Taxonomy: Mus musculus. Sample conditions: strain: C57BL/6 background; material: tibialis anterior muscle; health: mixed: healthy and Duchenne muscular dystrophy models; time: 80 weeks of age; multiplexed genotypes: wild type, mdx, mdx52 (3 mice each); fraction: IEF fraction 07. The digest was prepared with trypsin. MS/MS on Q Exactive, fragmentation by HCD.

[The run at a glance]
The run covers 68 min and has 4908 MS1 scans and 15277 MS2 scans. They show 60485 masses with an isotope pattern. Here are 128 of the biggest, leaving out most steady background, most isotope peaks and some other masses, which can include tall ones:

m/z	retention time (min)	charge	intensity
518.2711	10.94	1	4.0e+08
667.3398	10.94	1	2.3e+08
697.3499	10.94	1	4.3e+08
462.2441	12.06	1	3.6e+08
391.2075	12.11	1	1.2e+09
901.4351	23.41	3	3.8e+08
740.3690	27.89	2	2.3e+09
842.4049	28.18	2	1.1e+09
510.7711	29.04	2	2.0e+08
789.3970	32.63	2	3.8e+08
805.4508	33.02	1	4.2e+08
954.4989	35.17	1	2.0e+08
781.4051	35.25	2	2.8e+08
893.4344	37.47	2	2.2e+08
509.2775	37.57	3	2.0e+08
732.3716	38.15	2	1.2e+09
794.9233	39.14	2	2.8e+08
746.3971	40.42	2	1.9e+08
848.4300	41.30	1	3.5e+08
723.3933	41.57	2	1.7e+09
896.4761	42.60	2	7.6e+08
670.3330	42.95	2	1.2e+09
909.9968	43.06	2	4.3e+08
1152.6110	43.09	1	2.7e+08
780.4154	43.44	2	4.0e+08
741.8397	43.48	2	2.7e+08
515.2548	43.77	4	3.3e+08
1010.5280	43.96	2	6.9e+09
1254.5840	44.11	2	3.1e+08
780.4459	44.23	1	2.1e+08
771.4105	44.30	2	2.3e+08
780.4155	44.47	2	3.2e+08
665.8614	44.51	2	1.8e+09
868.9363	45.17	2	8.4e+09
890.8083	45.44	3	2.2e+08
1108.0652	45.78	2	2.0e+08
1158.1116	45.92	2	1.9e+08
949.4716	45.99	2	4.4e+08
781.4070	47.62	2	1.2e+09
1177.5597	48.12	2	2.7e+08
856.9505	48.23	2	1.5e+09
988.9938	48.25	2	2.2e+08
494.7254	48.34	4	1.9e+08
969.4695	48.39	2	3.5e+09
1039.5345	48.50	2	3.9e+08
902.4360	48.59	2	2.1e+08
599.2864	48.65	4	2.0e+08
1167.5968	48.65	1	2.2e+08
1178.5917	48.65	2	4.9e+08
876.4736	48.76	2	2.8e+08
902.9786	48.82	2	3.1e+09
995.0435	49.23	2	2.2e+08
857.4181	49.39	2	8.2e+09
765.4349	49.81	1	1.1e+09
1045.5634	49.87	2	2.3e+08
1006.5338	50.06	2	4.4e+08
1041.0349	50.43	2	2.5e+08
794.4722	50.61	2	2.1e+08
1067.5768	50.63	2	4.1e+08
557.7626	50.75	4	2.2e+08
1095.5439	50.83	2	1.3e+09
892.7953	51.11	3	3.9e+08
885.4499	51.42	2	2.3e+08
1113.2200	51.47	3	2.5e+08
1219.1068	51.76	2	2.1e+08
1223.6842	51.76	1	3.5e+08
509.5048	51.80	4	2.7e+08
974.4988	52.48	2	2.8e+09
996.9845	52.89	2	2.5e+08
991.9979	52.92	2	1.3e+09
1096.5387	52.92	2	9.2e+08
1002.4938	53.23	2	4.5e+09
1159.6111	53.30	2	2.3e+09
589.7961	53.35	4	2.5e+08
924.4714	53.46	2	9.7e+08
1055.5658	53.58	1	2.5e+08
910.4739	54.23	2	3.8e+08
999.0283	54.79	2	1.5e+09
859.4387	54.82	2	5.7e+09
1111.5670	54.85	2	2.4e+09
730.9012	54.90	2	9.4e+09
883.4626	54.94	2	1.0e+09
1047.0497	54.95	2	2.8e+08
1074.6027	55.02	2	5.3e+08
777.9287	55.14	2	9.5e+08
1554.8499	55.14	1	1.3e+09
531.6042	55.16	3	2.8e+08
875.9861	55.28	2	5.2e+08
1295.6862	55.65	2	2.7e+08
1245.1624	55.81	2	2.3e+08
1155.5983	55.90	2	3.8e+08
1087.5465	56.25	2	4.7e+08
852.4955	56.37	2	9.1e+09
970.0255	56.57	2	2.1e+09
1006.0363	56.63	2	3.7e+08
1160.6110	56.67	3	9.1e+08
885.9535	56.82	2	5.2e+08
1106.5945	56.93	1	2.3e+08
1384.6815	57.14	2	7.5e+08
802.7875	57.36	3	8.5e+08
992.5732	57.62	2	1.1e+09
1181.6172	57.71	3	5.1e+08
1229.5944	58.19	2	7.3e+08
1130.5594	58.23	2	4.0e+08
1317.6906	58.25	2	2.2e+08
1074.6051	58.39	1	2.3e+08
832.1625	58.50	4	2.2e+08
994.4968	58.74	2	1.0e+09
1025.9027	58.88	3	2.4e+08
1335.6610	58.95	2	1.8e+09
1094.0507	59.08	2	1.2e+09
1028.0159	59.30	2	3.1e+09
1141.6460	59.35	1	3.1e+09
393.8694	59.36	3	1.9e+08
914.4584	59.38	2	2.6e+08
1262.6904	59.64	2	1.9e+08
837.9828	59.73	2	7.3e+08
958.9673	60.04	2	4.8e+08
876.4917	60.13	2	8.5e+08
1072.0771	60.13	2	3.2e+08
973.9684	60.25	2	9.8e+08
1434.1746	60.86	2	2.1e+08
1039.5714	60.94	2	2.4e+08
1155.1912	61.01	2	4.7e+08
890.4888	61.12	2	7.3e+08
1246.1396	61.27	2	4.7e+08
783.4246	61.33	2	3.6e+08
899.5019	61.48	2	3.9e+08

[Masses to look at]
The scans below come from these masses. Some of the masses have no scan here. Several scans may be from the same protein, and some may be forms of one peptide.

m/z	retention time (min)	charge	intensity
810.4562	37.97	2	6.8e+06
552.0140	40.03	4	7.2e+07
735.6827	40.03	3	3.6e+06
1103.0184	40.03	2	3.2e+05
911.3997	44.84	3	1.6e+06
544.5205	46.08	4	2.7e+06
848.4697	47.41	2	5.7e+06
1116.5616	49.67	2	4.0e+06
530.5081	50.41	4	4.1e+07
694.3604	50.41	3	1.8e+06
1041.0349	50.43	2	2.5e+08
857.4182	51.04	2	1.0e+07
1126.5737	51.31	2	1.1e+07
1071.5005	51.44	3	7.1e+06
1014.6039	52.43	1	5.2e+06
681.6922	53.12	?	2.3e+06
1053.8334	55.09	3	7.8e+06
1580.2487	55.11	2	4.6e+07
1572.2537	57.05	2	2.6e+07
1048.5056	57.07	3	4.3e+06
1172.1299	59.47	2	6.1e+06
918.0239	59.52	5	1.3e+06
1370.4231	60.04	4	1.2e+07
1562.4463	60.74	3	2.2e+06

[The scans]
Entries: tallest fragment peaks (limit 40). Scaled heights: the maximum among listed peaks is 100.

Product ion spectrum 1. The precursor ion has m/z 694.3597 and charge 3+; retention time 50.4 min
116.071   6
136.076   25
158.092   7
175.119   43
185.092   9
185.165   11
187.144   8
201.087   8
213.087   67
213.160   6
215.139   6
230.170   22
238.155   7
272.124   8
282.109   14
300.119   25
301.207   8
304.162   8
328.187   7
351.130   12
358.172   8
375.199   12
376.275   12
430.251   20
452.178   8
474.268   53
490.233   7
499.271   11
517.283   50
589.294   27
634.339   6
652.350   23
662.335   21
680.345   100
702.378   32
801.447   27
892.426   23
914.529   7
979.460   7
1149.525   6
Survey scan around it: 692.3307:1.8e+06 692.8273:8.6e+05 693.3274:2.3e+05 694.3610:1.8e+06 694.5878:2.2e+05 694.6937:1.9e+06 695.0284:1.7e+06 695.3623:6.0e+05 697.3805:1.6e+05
Best match: [+229.1629]-AESYPDSSTLVIDVAER
Confidence: confident, 99%
Explained peaks:
116.071   6 = unknown
136.076   25 = Imm-Y
158.092   7 = y1-NH3+
175.119   43 = y1+
185.092   9 = internal-PD-CO
185.165   11 = internal-LV-CO
187.144   8 = internal-TL-CO
201.087   8 = internal-AE
213.087   67 = internal-PD
213.160   6 = internal-LV
215.139   6 = internal-TL
230.170   22 = cleaved tag
238.155   7 = unknown
272.124   8 = unknown
282.109   14 = internal-PDS-H2O
300.119   25 = internal-PDS
301.207   8 = b1+
304.162   8 = y2+
328.187   7 = internal-VID
351.130   12 = unknown
358.172   8 = y3-NH3+
375.199   12 = y3+
376.275   12 = unknown
430.251   20 = b2+
452.178   8 = unknown
474.268   53 = y4+
490.233   7 = unknown
499.271   11 = b3-H2O+
517.283   50 = b3+
589.294   27 = y5+
634.339   6 = unknown
652.350   23 = a4+
662.335   21 = b4-H2O+
680.345   100 = b4+
702.378   32 = y6+
801.447   27 = y7+
892.426   23 = b6+
914.529   7 = y8+
979.460   7 = b7+
1149.525   6 = b9-H2O+

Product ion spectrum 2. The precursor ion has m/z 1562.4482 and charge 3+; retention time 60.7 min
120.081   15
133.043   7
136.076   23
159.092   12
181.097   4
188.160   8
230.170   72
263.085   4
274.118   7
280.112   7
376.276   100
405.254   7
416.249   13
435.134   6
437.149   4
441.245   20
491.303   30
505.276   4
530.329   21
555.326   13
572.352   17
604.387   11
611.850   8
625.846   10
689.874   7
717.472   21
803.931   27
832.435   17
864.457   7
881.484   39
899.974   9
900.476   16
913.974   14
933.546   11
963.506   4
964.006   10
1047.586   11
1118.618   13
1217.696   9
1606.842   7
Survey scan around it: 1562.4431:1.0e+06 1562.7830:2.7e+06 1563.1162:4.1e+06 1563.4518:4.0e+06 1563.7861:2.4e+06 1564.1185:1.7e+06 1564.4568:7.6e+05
Best match: [+229.1629]-WRPPDQIGAAGLDGYVLEYC[+57.0215]FEGTEDWIVANTDLIDK[+229.1629]
Confidence: confident, 99%
Explained peaks:
120.081   15 = Imm-F
133.043   7 = Imm-C(cam)
136.076   23 = Imm-Y
159.092   12 = Imm-W
181.097   4 = unknown
188.160   8 = unknown
230.170   72 = cleaved tag
263.085   4 = unknown
274.118   7 = unknown
280.112   7 = unknown
376.276   100 = y1+
405.254   7 = unknown
416.249   13 = b1+
435.134   6 = unknown
437.149   4 = internal-C[+57.0215]FE
441.245   20 = b5++
491.303   30 = y2+
505.276   4 = b6++
530.329   21 = unknown
555.326   13 = b2-NH3+
572.352   17 = b2+
604.387   11 = y3+
611.850   8 = unknown
625.846   10 = b9++
689.874   7 = b11++
717.472   21 = y4+
803.931   27 = b13++
832.435   17 = b14++
864.457   7 = b5-NH3+
881.484   39 = b5+
899.974   9 = unknown
900.476   16 = unknown
913.974   14 = b15++
933.546   11 = y6+
963.506   4 = b16++
964.006   10 = unknown
1047.586   11 = y7+
1118.618   13 = y8+
1217.696   9 = y9+
1606.842   7 = b13+

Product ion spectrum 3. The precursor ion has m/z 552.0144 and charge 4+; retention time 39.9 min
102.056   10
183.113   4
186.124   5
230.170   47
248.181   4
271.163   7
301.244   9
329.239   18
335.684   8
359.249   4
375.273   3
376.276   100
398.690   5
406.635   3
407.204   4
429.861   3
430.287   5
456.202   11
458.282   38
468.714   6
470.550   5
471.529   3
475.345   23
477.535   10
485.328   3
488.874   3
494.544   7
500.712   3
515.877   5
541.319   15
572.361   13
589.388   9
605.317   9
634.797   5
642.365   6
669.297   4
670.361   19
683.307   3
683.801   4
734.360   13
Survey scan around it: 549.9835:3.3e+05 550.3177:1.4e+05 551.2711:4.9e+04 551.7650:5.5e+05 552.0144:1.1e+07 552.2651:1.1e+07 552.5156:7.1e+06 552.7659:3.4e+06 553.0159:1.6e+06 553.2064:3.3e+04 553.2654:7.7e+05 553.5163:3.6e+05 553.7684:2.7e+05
Best match: [+229.1629]-VEM[+15.9949]EVEVSEDDANVK[+229.1629] + a calcium ion in place of two protons (+37.947 Da) (site open)
Confidence: probable, 90%
Explained peaks:
102.056   10 = Imm-E
183.113   4 = unknown
186.124   5 = unknown
230.170   47 = cleaved tag
248.181   4 = unknown
271.163   7 = unknown
301.244   9 = a1+
329.239   18 = b1+
335.684   8 = unknown
359.249   4 = y1-NH3+
375.273   3 = unknown
376.276   100 = y1+
398.690   5 = y5-NH3++
406.635   3 = unknown
407.204   4 = y5++
429.861   3 = unknown
430.287   5 = a2+
456.202   11 = y6-NH3++
458.282   38 = b2+
468.714   6 = unknown
470.550   5 = unknown
471.529   3 = unknown
475.345   23 = y2+
477.535   10 = unknown
485.328   3 = unknown
488.874   3 = unknown
494.544   7 = unknown
500.712   3 = unknown
515.877   5 = unknown
541.319   15 = b3-CH4SO+
572.361   13 = y3-NH3+
589.388   9 = y3+
605.317   9 = b3+
634.797   5 = unknown
642.365   6 = unknown
669.297   4 = unknown
670.361   19 = b4-CH4SO+
683.307   3 = unknown
683.801   4 = unknown
734.360   13 = b4+

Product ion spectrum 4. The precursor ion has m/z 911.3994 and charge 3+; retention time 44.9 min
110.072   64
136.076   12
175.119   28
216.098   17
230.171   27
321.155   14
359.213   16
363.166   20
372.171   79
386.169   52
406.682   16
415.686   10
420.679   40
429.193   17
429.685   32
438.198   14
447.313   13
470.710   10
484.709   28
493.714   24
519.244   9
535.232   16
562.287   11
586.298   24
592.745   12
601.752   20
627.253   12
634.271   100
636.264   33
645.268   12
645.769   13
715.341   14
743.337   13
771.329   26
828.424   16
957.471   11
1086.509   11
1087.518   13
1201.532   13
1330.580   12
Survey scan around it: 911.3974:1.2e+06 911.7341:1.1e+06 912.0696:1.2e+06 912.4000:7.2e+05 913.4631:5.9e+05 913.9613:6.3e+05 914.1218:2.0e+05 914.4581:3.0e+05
Best match: [+229.1629]-EC[+57.0215]DHSQTDSLEDEEIETFYR
Confidence: confident, 99%
Explained peaks:
110.072   64 = Imm-H
136.076   12 = Imm-Y
175.119   28 = y1+
216.098   17 = internal-SQ
230.171   27 = cleaved tag
321.155   14 = y2-NH3+
359.213   16 = b1+
363.166   20 = unknown
372.171   79 = unknown
386.169   52 = b4++
406.682   16 = unknown
415.686   10 = unknown
420.679   40 = b5-H2O++
429.193   17 = unknown
429.685   32 = b5++
438.198   14 = unknown
447.313   13 = unknown
470.710   10 = unknown
484.709   28 = b6-H2O++
493.714   24 = b6++
519.244   9 = b2+
535.232   16 = b7-H2O++
562.287   11 = unknown
586.298   24 = y4+
592.745   12 = b8-H2O++
601.752   20 = b8++
627.253   12 = unknown
634.271   100 = b3+
636.264   33 = b9-H2O++
645.268   12 = b9++
645.769   13 = b9++ M+1
715.341   14 = y5+
743.337   13 = a4+
771.329   26 = b4+
828.424   16 = y6+
957.471   11 = y7+
1086.509   11 = y8+
1087.518   13 = y8+ M+1
1201.532   13 = y9+
1330.580   12 = y10+

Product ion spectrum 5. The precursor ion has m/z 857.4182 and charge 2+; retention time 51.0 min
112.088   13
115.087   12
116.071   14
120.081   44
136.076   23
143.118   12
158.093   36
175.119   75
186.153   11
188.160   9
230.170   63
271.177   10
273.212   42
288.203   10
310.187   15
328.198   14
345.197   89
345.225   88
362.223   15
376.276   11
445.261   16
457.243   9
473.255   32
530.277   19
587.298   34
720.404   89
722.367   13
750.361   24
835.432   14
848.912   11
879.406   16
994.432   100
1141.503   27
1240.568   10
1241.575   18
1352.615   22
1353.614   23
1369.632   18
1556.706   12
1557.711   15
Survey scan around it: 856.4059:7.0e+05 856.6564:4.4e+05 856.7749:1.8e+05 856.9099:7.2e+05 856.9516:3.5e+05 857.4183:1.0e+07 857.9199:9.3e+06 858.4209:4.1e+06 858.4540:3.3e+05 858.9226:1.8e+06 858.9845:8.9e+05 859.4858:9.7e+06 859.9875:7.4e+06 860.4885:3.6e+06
Best match: [+229.1629]-DQGGYEDFVEGLR
Confidence: confident, 99%
Explained peaks:
112.088   13 = Imm-R-NH3
115.087   12 = unknown
116.071   14 = unknown
120.081   44 = Imm-F
136.076   23 = Imm-Y
143.118   12 = unknown
158.093   36 = y1-NH3+
175.119   75 = y1+
186.153   11 = unknown
188.160   9 = unknown
230.170   63 = cleaved tag
271.177   10 = y2-NH3+
273.212   42 = unknown
288.203   10 = y2+
310.187   15 = unknown
328.198   14 = y3-NH3+
345.197   89 = b1+
345.225   88 = y3+
362.223   15 = unknown
376.276   11 = unknown
445.261   16 = a2+
457.243   9 = y4-NH3+
473.255   32 = b2+
530.277   19 = b3+
587.298   34 = b4+
720.404   89 = y6+
722.367   13 = a5+
750.361   24 = b5+
835.432   14 = y7+
848.912   11 = precursor-NH3++
879.406   16 = b6+
994.432   100 = b7+
1141.503   27 = b8+
1240.568   10 = b9+
1241.575   18 = y11+
1352.615   22 = y12-NH3+
1353.614   23 = y12-NH3+ M+1
1369.632   18 = unknown
1556.706   12 = unknown
1557.711   15 = unknown

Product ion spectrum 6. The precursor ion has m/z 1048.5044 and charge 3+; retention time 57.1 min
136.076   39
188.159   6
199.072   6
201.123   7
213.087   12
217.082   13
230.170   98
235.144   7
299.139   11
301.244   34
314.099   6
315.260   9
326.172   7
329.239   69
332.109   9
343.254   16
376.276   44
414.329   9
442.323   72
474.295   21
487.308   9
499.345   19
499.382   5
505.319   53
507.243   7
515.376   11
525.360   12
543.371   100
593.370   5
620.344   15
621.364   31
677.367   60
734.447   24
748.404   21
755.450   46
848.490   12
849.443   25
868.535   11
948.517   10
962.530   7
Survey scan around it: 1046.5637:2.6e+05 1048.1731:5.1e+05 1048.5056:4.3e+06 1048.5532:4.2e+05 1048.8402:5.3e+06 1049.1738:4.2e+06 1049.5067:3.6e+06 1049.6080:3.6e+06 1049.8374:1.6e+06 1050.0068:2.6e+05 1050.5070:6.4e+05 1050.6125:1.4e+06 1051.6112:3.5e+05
Best match: [+229.1629]-IMFINNC[+57.0215]SLTDDSEYYVTAGDEK[+229.1629]
Confidence: confident, 99%
Explained peaks:
136.076   39 = Imm-Y
188.159   6 = unknown
199.072   6 = internal-TD-H2O
201.123   7 = internal-SL
213.087   12 = unknown
217.082   13 = internal-TD
230.170   98 = cleaved tag
235.144   7 = unknown
299.139   11 = unknown
301.244   34 = unknown
314.099   6 = internal-TDD-H2O
315.260   9 = a1+
326.172   7 = unknown
329.239   69 = unknown
332.109   9 = internal-TDD
343.254   16 = b1+
376.276   44 = y1+
414.329   9 = unknown
442.323   72 = unknown
474.295   21 = b2+
487.308   9 = y2-H2O+
499.345   19 = unknown
499.382   5 = unknown
505.319   53 = y2+
507.243   7 = unknown
515.376   11 = unknown
525.360   12 = unknown
543.371   100 = unknown
593.370   5 = a3+
620.344   15 = y3+
621.364   31 = b3+
677.367   60 = y4+
734.447   24 = b4+
748.404   21 = y5+
755.450   46 = unknown
848.490   12 = b5+
849.443   25 = unknown
868.535   11 = unknown
948.517   10 = y7+
962.530   7 = b6+

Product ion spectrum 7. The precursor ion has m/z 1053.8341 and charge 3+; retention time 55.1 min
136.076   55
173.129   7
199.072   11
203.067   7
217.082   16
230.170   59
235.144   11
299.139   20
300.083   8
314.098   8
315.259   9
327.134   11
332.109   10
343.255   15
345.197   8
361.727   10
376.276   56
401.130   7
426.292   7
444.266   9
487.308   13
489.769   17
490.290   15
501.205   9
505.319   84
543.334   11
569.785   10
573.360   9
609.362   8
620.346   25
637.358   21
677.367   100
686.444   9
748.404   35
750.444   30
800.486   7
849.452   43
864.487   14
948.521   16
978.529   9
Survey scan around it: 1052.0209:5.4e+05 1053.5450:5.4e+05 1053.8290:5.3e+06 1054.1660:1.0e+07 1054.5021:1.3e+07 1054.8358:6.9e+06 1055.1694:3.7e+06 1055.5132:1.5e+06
Compared with scan 6, the neutral mass is about 15.99 Da heavier. The peaks in common include that scan's b1+, y1+, y2+, y3+, y4+, y5+ and y7+. Shifted by that mass: that scan's b2+ to 490.290, b3+ to 637.358, b4+ to 750.444, b5+ to 864.487, b6+ to 978.529.
Best match: [+229.1629]-IM[+15.9949]FINNC[+57.0215]SLTDDSEYYVTAGDEK[+229.1629]
Confidence: confident, 99%
Explained peaks:
136.076   55 = Imm-Y
173.129   7 = unknown
199.072   11 = internal-TD-H2O
203.067   7 = internal-DS
217.082   16 = internal-TD
230.170   59 = cleaved tag
235.144   11 = unknown
299.139   20 = internal-YY-CO
300.083   8 = unknown
314.098   8 = internal-TDD-H2O
315.259   9 = a1+
327.134   11 = internal-YY
332.109   10 = internal-TDD
343.255   15 = b1+
345.197   8 = unknown
361.727   10 = unknown
376.276   56 = y1+
401.130   7 = unknown
426.292   7 = b2-CH4SO+
444.266   9 = unknown
487.308   13 = y2-H2O+
489.769   17 = unknown
490.290   15 = b2+
501.205   9 = unknown
505.319   84 = y2+
543.334   11 = unknown
569.785   10 = unknown
573.360   9 = b3-CH4SO+
609.362   8 = a3+
620.346   25 = y3+
637.358   21 = b3+
677.367   100 = y4+
686.444   9 = b4-CH4SO+
748.404   35 = y5+
750.444   30 = b4+
800.486   7 = b5-CH4SO+
849.452   43 = y6+
864.487   14 = b5+
948.521   16 = y7+
978.529   9 = b6+

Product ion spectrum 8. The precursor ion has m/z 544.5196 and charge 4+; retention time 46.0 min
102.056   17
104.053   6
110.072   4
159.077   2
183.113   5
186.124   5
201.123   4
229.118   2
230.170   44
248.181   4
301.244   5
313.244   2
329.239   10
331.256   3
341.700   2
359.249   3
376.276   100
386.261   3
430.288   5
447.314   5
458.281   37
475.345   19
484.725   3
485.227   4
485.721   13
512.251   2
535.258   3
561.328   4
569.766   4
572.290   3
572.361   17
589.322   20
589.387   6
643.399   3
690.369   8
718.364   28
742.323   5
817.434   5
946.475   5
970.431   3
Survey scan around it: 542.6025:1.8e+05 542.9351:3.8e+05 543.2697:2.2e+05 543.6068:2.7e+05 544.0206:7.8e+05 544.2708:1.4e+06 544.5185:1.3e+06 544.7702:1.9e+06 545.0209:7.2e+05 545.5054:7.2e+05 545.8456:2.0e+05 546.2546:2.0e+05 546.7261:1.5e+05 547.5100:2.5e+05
Against scan 3, the neutral mass is about 29.98 Da lighter. Shared peaks include that scan's b1+, b2+, y1+, y2+ and y3+.
Best match: [+229.1629]-VEMEVEVSEDDANVK[+229.1629] and an aluminium ion in place of three protons (+23.958 Da), position not fixed by the fragments
Confidence: probable, 90%
Explained peaks:
102.056   17 = Imm-E
104.053   6 = Imm-M
110.072   4 = unknown
159.077   2 = unknown
183.113   5 = unknown
186.124   5 = unknown
201.123   4 = internal-VE-CO
229.118   2 = internal-VE
230.170   44 = cleaved tag
248.181   4 = unknown
301.244   5 = a1+
313.244   2 = unknown
329.239   10 = b1+
331.256   3 = unknown
341.700   2 = unknown
359.249   3 = y1-NH3+
376.276   100 = y1+
386.261   3 = unknown
430.288   5 = a2+
447.314   5 = unknown
458.281   37 = b2+
475.345   19 = y2+
484.725   3 = unknown
485.227   4 = unknown
485.721   13 = unknown
512.251   2 = unknown
535.258   3 = unknown
561.328   4 = a3+
569.766   4 = unknown
572.290   3 = unknown
572.361   17 = y3-NH3+
589.322   20 = b3+
589.387   6 = y3+
643.399   3 = y4-NH3+
690.369   8 = unknown
718.364   28 = unknown
742.323   5 = b4+
817.434   5 = unknown
946.475   5 = unknown
970.431   3 = b6+

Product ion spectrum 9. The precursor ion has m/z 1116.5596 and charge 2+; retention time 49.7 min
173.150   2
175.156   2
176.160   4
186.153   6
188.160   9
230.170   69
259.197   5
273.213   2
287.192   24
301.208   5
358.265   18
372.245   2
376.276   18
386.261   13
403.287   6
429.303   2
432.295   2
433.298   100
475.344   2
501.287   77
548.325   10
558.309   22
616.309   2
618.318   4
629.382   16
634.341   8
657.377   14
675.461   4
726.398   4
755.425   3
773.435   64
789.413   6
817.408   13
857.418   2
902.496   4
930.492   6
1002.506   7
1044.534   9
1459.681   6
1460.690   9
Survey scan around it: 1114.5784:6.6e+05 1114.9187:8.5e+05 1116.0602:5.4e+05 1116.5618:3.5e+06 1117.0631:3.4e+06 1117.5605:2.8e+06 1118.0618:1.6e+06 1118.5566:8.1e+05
Best match: [+229.1629]-GVDGVC[+57.0215]LNWGGDPQDGK[+229.1629]
Confidence: confident, 99%
Explained peaks:
173.150   2 = unknown
175.156   2 = unknown
176.160   4 = unknown
186.153   6 = unknown
188.160   9 = unknown
230.170   69 = cleaved tag
259.197   5 = a1+
273.213   2 = unknown
287.192   24 = b1+
301.208   5 = unknown
358.265   18 = a2+
372.245   2 = unknown
376.276   18 = y1+
386.261   13 = b2+
403.287   6 = unknown
429.303   2 = unknown
432.295   2 = unknown
433.298   100 = y2+
475.344   2 = unknown
501.287   77 = b3+
548.325   10 = y3+
558.309   22 = b4+
616.309   2 = unknown
618.318   4 = unknown
629.382   16 = a5+
634.341   8 = unknown
657.377   14 = b5+
675.461   4 = unknown
726.398   4 = unknown
755.425   3 = y5-H2O+
773.435   64 = y5+
789.413   6 = a6+
817.408   13 = b6+
857.418   2 = y14-H2O++
902.496   4 = a7+
930.492   6 = b7+
1002.506   7 = y8+
1044.534   9 = b8+
1459.681   6 = b12+
1460.690   9 = b12+ M+1

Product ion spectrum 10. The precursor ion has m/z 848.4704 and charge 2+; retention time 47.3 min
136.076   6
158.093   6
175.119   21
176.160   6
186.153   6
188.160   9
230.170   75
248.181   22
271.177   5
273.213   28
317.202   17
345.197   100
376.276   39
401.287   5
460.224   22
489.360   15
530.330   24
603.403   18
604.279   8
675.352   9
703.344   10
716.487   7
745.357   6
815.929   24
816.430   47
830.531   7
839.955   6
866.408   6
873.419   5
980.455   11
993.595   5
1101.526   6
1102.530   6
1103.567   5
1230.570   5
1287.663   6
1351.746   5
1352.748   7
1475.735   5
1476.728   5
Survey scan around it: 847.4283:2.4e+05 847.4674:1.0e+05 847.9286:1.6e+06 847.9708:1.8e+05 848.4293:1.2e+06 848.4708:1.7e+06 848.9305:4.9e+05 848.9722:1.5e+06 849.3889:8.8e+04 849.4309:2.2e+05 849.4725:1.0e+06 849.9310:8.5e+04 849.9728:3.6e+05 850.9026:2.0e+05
Best match: [+229.1629]-DDSGVYNINLK[+229.1629]
Confidence: confident, 99%
Explained peaks:
136.076   6 = Imm-Y
158.093   6 = unknown
175.119   21 = unknown
176.160   6 = unknown
186.153   6 = unknown
188.160   9 = unknown
230.170   75 = cleaved tag
248.181   22 = unknown
271.177   5 = unknown
273.213   28 = unknown
317.202   17 = a1+
345.197   100 = b1+
376.276   39 = y1+
401.287   5 = unknown
460.224   22 = b2+
489.360   15 = y2+
530.330   24 = unknown
603.403   18 = y3+
604.279   8 = b4+
675.352   9 = a5+
703.344   10 = b5+
716.487   7 = y4+
745.357   6 = unknown
815.929   24 = unknown
816.430   47 = unknown
830.531   7 = y5+
839.955   6 = precursor-NH3++
866.408   6 = b6+
873.419   5 = unknown
980.455   11 = b7+
993.595   5 = y6+
1101.526   6 = unknown
1102.530   6 = unknown
1103.567   5 = unknown
1230.570   5 = unknown
1287.663   6 = unknown
1351.746   5 = y10+
1352.748   7 = y10+ M+1
1475.735   5 = unknown
1476.728   5 = unknown

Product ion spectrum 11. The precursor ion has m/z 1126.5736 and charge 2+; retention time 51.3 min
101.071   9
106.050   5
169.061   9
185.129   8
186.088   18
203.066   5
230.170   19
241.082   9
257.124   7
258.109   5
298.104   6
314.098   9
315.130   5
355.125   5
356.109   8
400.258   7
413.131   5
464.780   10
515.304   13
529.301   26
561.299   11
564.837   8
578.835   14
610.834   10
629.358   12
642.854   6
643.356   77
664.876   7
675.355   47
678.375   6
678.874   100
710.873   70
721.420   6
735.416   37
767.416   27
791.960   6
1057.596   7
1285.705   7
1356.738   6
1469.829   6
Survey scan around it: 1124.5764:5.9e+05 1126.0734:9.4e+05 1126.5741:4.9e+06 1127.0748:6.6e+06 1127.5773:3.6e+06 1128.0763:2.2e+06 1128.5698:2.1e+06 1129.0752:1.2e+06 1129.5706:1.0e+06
Best match: [+229.1629]-M[+15.9949]K[+229.1629]EEEVEALLAGQEDS
Confidence: possible, 60%
Runners-up: something else - possible, 40%
Explained peaks:
101.071   9 = Imm-Q
106.050   5 = y1+
169.061   9 = unknown
185.129   8 = unknown
186.088   18 = unknown
203.066   5 = y2-H2O+
230.170   19 = cleaved tag
241.082   9 = unknown
257.124   7 = unknown
258.109   5 = unknown
298.104   6 = unknown
314.098   9 = unknown
315.130   5 = unknown
355.125   5 = unknown
356.109   8 = unknown
400.258   7 = unknown
413.131   5 = unknown
464.780   10 = unknown
515.304   13 = unknown
529.301   26 = unknown
561.299   11 = unknown
564.837   8 = unknown
578.835   14 = unknown
610.834   10 = unknown
629.358   12 = unknown
642.854   6 = unknown
643.356   77 = unknown
664.876   7 = unknown
675.355   47 = unknown
678.375   6 = unknown
678.874   100 = unknown
710.873   70 = b8++
721.420   6 = unknown
735.416   37 = unknown
767.416   27 = b9++
791.960   6 = unknown
1057.596   7 = b5-CH4SO+
1285.705   7 = b7-CH4SO+
1356.738   6 = b8-CH4SO+
1469.829   6 = b9-CH4SO+

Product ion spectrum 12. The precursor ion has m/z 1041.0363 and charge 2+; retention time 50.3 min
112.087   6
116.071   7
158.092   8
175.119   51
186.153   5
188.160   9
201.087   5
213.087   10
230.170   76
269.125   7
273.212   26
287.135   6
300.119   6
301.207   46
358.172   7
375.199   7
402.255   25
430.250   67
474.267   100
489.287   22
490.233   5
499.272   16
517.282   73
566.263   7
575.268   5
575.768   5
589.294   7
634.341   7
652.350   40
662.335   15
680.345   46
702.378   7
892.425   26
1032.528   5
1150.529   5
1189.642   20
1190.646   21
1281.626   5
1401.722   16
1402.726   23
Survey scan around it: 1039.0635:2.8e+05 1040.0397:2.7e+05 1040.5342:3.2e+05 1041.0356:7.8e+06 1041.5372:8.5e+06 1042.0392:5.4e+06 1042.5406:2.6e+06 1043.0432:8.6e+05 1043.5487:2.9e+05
Same neutral mass as scan 1, in a different charge state and at about the same time. The peaks in common include that scan's b3+, b4+, b6+, y1+, y3+, y4+, y5+ and y6+.
Best match: [+229.1629]-AESYPDSSTLVIDVAER
Confidence: confident, 99%
Explained peaks:
112.087   6 = Imm-R-NH3
116.071   7 = unknown
158.092   8 = y1-NH3+
175.119   51 = y1+
186.153   5 = unknown
188.160   9 = unknown
201.087   5 = internal-AE
213.087   10 = internal-PD
230.170   76 = cleaved tag
269.125   7 = unknown
273.212   26 = a1+
287.135   6 = y2-NH3+
300.119   6 = internal-PDS
301.207   46 = b1+
358.172   7 = y3-NH3+
375.199   7 = y3+
402.255   25 = a2+
430.250   67 = b2+
474.267   100 = y4+
489.287   22 = a3+
490.233   5 = unknown
499.272   16 = b3-H2O+
517.282   73 = b3+
566.263   7 = unknown
575.268   5 = unknown
575.768   5 = unknown
589.294   7 = y5+
634.341   7 = unknown
652.350   40 = a4+
662.335   15 = b4-H2O+
680.345   46 = b4+
702.378   7 = y6+
892.425   26 = b6+
1032.528   5 = precursor-NH3++
1150.529   5 = unknown
1189.642   20 = y11+
1190.646   21 = y11+ M+1
1281.626   5 = unknown
1401.722   16 = y13+
1402.726   23 = y13+ M+1

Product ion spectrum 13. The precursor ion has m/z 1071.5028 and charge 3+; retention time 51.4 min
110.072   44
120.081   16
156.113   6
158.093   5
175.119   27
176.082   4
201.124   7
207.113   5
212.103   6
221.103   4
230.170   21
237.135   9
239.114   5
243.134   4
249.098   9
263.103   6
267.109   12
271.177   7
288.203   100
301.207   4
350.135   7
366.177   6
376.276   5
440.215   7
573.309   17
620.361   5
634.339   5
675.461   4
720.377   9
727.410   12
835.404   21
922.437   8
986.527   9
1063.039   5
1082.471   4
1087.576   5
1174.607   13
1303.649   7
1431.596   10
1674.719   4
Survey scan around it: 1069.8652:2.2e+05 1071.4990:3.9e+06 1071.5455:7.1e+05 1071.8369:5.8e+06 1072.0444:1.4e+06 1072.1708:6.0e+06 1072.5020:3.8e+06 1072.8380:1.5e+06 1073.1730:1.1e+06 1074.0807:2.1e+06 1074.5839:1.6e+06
Best match: [+229.1629]-DK[+100.0160]FDSC[+57.0215]SFDLEVHESTGTTPNIDIR
Confidence: probable, 90%
Explained peaks:
110.072   44 = Imm-H
120.081   16 = Imm-F
156.113   6 = unknown
158.093   5 = y1-NH3+
175.119   27 = y1+
176.082   4 = unknown
201.124   7 = unknown
207.113   5 = unknown
212.103   6 = internal-PN
221.103   4 = unknown
230.170   21 = cleaved tag
237.135   9 = internal-VH
239.114   5 = internal-HE-CO
243.134   4 = internal-LE
249.098   9 = internal-HE-H2O
263.103   6 = internal-FD
267.109   12 = internal-HE
271.177   7 = y2-NH3+
288.203   100 = y2+
301.207   4 = unknown
350.135   7 = internal-FDS
366.177   6 = internal-EVH
376.276   5 = unknown
440.215   7 = internal-PNID
573.309   17 = b2+
620.361   5 = unknown
634.339   5 = unknown
675.461   4 = unknown
720.377   9 = b3+
727.410   12 = y6+
835.404   21 = b4+
922.437   8 = b5+
986.527   9 = y9+
1063.039   5 = unknown
1082.471   4 = b6+
1087.576   5 = y10+
1174.607   13 = y11+
1303.649   7 = y12+
1431.596   10 = b9+
1674.719   4 = unknown

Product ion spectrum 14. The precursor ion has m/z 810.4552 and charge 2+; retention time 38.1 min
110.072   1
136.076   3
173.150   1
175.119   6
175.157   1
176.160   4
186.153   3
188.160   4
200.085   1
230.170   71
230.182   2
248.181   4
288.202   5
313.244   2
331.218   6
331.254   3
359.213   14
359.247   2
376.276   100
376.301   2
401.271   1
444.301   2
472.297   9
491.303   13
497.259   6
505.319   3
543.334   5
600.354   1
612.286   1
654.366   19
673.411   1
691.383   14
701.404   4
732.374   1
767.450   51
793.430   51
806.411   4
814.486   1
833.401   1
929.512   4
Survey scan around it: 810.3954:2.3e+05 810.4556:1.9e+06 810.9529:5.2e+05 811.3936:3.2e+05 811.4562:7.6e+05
Best match: [+229.1629]-ELAGTLDGEEK[+229.1629]
Confidence: probable, 90%
Explained peaks:
110.072   1 = unknown
136.076   3 = unknown
173.150   1 = unknown
175.119   6 = unknown
175.157   1 = unknown
176.160   4 = unknown
186.153   3 = unknown
188.160   4 = unknown
200.085   1 = unknown
230.170   71 = cleaved tag
230.182   2 = unknown
248.181   4 = unknown
288.202   5 = unknown
313.244   2 = unknown
331.218   6 = a1+
331.254   3 = unknown
359.213   14 = b1+
359.247   2 = y1-NH3+
376.276   100 = y1+
376.301   2 = unknown
401.271   1 = unknown
444.301   2 = a2+
472.297   9 = b2+
491.303   13 = unknown
497.259   6 = unknown
505.319   3 = y2+
543.334   5 = b3+
600.354   1 = b4+
612.286   1 = unknown
654.366   19 = unknown
673.411   1 = a5+
691.383   14 = y4+
701.404   4 = b5+
732.374   1 = unknown
767.450   51 = unknown
793.430   51 = unknown
806.411   4 = y5+
814.486   1 = b6+
833.401   1 = unknown
929.512   4 = b7+

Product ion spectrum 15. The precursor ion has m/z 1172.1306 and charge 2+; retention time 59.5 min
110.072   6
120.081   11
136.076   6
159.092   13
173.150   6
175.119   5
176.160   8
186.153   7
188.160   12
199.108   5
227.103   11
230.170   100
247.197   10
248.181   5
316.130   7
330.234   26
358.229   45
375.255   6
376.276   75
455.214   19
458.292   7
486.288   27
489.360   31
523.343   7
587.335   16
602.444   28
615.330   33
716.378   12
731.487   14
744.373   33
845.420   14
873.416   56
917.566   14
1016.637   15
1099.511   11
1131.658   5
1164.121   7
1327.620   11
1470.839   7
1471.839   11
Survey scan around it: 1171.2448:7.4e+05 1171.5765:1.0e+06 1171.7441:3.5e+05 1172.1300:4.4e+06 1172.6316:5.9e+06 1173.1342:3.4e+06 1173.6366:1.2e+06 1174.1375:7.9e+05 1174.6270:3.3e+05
Best match: [+229.1629]-QQEEEPEIDVWELLK[+229.1629]
Confidence: confident, 99%
Explained peaks:
110.072   6 = unknown
120.081   11 = unknown
136.076   6 = unknown
159.092   13 = Imm-W
173.150   6 = unknown
175.119   5 = unknown
176.160   8 = unknown
186.153   7 = unknown
188.160   12 = unknown
199.108   5 = internal-EP-CO
227.103   11 = internal-EP
230.170   100 = cleaved tag
247.197   10 = unknown
248.181   5 = unknown
316.130   7 = internal-WE
330.234   26 = a1+
358.229   45 = b1+
375.255   6 = unknown
376.276   75 = y1+
455.214   19 = internal-PEID
458.292   7 = a2+
486.288   27 = b2+
489.360   31 = y2+
523.343   7 = unknown
587.335   16 = a3+
602.444   28 = y3+
615.330   33 = b3+
716.378   12 = a4+
731.487   14 = y4+
744.373   33 = b4+
845.420   14 = a5+
873.416   56 = b5+
917.566   14 = y5+
1016.637   15 = y6+
1099.511   11 = b7+
1131.658   5 = y7+
1164.121   7 = unknown
1327.620   11 = b9+
1470.839   7 = y10+
1471.839   11 = y10+ M+1

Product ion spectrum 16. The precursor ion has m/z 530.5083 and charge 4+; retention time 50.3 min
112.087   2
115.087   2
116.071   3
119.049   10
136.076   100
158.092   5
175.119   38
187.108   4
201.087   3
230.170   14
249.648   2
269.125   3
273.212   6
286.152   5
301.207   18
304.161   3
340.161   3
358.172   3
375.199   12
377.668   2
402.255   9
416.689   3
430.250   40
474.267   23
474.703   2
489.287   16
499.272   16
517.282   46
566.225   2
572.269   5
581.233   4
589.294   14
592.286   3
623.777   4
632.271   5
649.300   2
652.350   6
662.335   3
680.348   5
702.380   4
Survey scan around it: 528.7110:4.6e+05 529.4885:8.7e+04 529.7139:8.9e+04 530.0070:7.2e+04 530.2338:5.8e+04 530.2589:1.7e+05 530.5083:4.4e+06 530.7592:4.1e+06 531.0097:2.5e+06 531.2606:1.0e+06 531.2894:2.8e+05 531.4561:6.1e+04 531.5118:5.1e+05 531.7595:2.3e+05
Best match: no confident match

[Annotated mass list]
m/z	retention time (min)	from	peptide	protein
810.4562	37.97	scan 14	[+229.1629]-ELAGTLDGEEK[+229.1629]	Pbxip1
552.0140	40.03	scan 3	[+229.1629]-VEM[+15.9949]EVEVSEDDANVK[+229.1629] with a calcium ion in place of two protons (+37.947 Da); the site is not settled	Mybpc1
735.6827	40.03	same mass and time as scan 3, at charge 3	[+229.1629]-VEM[+15.9949]EVEVSEDDANVK[+229.1629] and a calcium ion in place of two protons (+37.947 Da), position not fixed by the fragments	Mybpc1
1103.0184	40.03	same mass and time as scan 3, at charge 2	[+229.1629]-VEM[+15.9949]EVEVSEDDANVK[+229.1629], carrying a calcium ion in place of two protons (+37.947 Da) at an undetermined site	Mybpc1
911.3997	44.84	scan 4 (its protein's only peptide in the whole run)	[+229.1629]-EC[+57.0215]DHSQTDSLEDEEIETFYR	Plcd1 (rests on one peptide)
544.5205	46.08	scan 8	[+229.1629]-VEMEVEVSEDDANVK[+229.1629] + an aluminium ion in place of three protons (+23.958 Da) (site open)	Mybpc1
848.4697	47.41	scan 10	[+229.1629]-DDSGVYNINLK[+229.1629]	Mybpc1
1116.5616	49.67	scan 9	[+229.1629]-GVDGVC[+57.0215]LNWGGDPQDGK[+229.1629]	Pbxip1
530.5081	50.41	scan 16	unlabelled	-
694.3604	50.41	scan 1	[+229.1629]-AESYPDSSTLVIDVAER	Mybpc1
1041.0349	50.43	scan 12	[+229.1629]-AESYPDSSTLVIDVAER	Mybpc1
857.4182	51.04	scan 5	[+229.1629]-DQGGYEDFVEGLR	Myl1
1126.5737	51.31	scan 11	[+229.1629]-M[+15.9949]K[+229.1629]EEEVEALLAGQEDS (uncertain)	Myl1, if the peptide is right
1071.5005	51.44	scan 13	[+229.1629]-DK[+100.0160]FDSC[+57.0215]SFDLEVHESTGTTPNIDIR	Mybpc1
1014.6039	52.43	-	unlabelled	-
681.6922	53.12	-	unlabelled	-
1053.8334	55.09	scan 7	[+229.1629]-IM[+15.9949]FINNC[+57.0215]SLTDDSEYYVTAGDEK[+229.1629]	Mybpc1
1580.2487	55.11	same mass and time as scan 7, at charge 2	[+229.1629]-IM[+15.9949]FINNC[+57.0215]SLTDDSEYYVTAGDEK[+229.1629]	Mybpc1
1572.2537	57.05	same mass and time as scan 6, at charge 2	[+229.1629]-IMFINNC[+57.0215]SLTDDSEYYVTAGDEK[+229.1629]	Mybpc1
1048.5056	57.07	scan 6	[+229.1629]-IMFINNC[+57.0215]SLTDDSEYYVTAGDEK[+229.1629]	Mybpc1
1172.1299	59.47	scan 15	[+229.1629]-QQEEEPEIDVWELLK[+229.1629]	Mybpc1
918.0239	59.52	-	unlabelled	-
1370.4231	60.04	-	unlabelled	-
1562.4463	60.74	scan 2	[+229.1629]-WRPPDQIGAAGLDGYVLEYC[+57.0215]FEGTEDWIVANTDLIDK[+229.1629]	Mybpc1

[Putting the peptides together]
- Scans 1, 2, 3, 6, 7, 8, 10, 12, 13 and 15: 7 peptides of Myosin-binding protein C, slow-type (Mybpc1, Q6P6L5). These scans cover residues 149-173, 202-216, 309-331, 360-374, 576-603 and 739-775 of its 1124 residues.
- Scans 9 and 14: 2 peptides of Pre-B-cell leukemia transcription factor-interacting protein 1 (Pbxip1, Q3TVI8). These scans cover residues 51-61 and 348-364 of its 727 residues.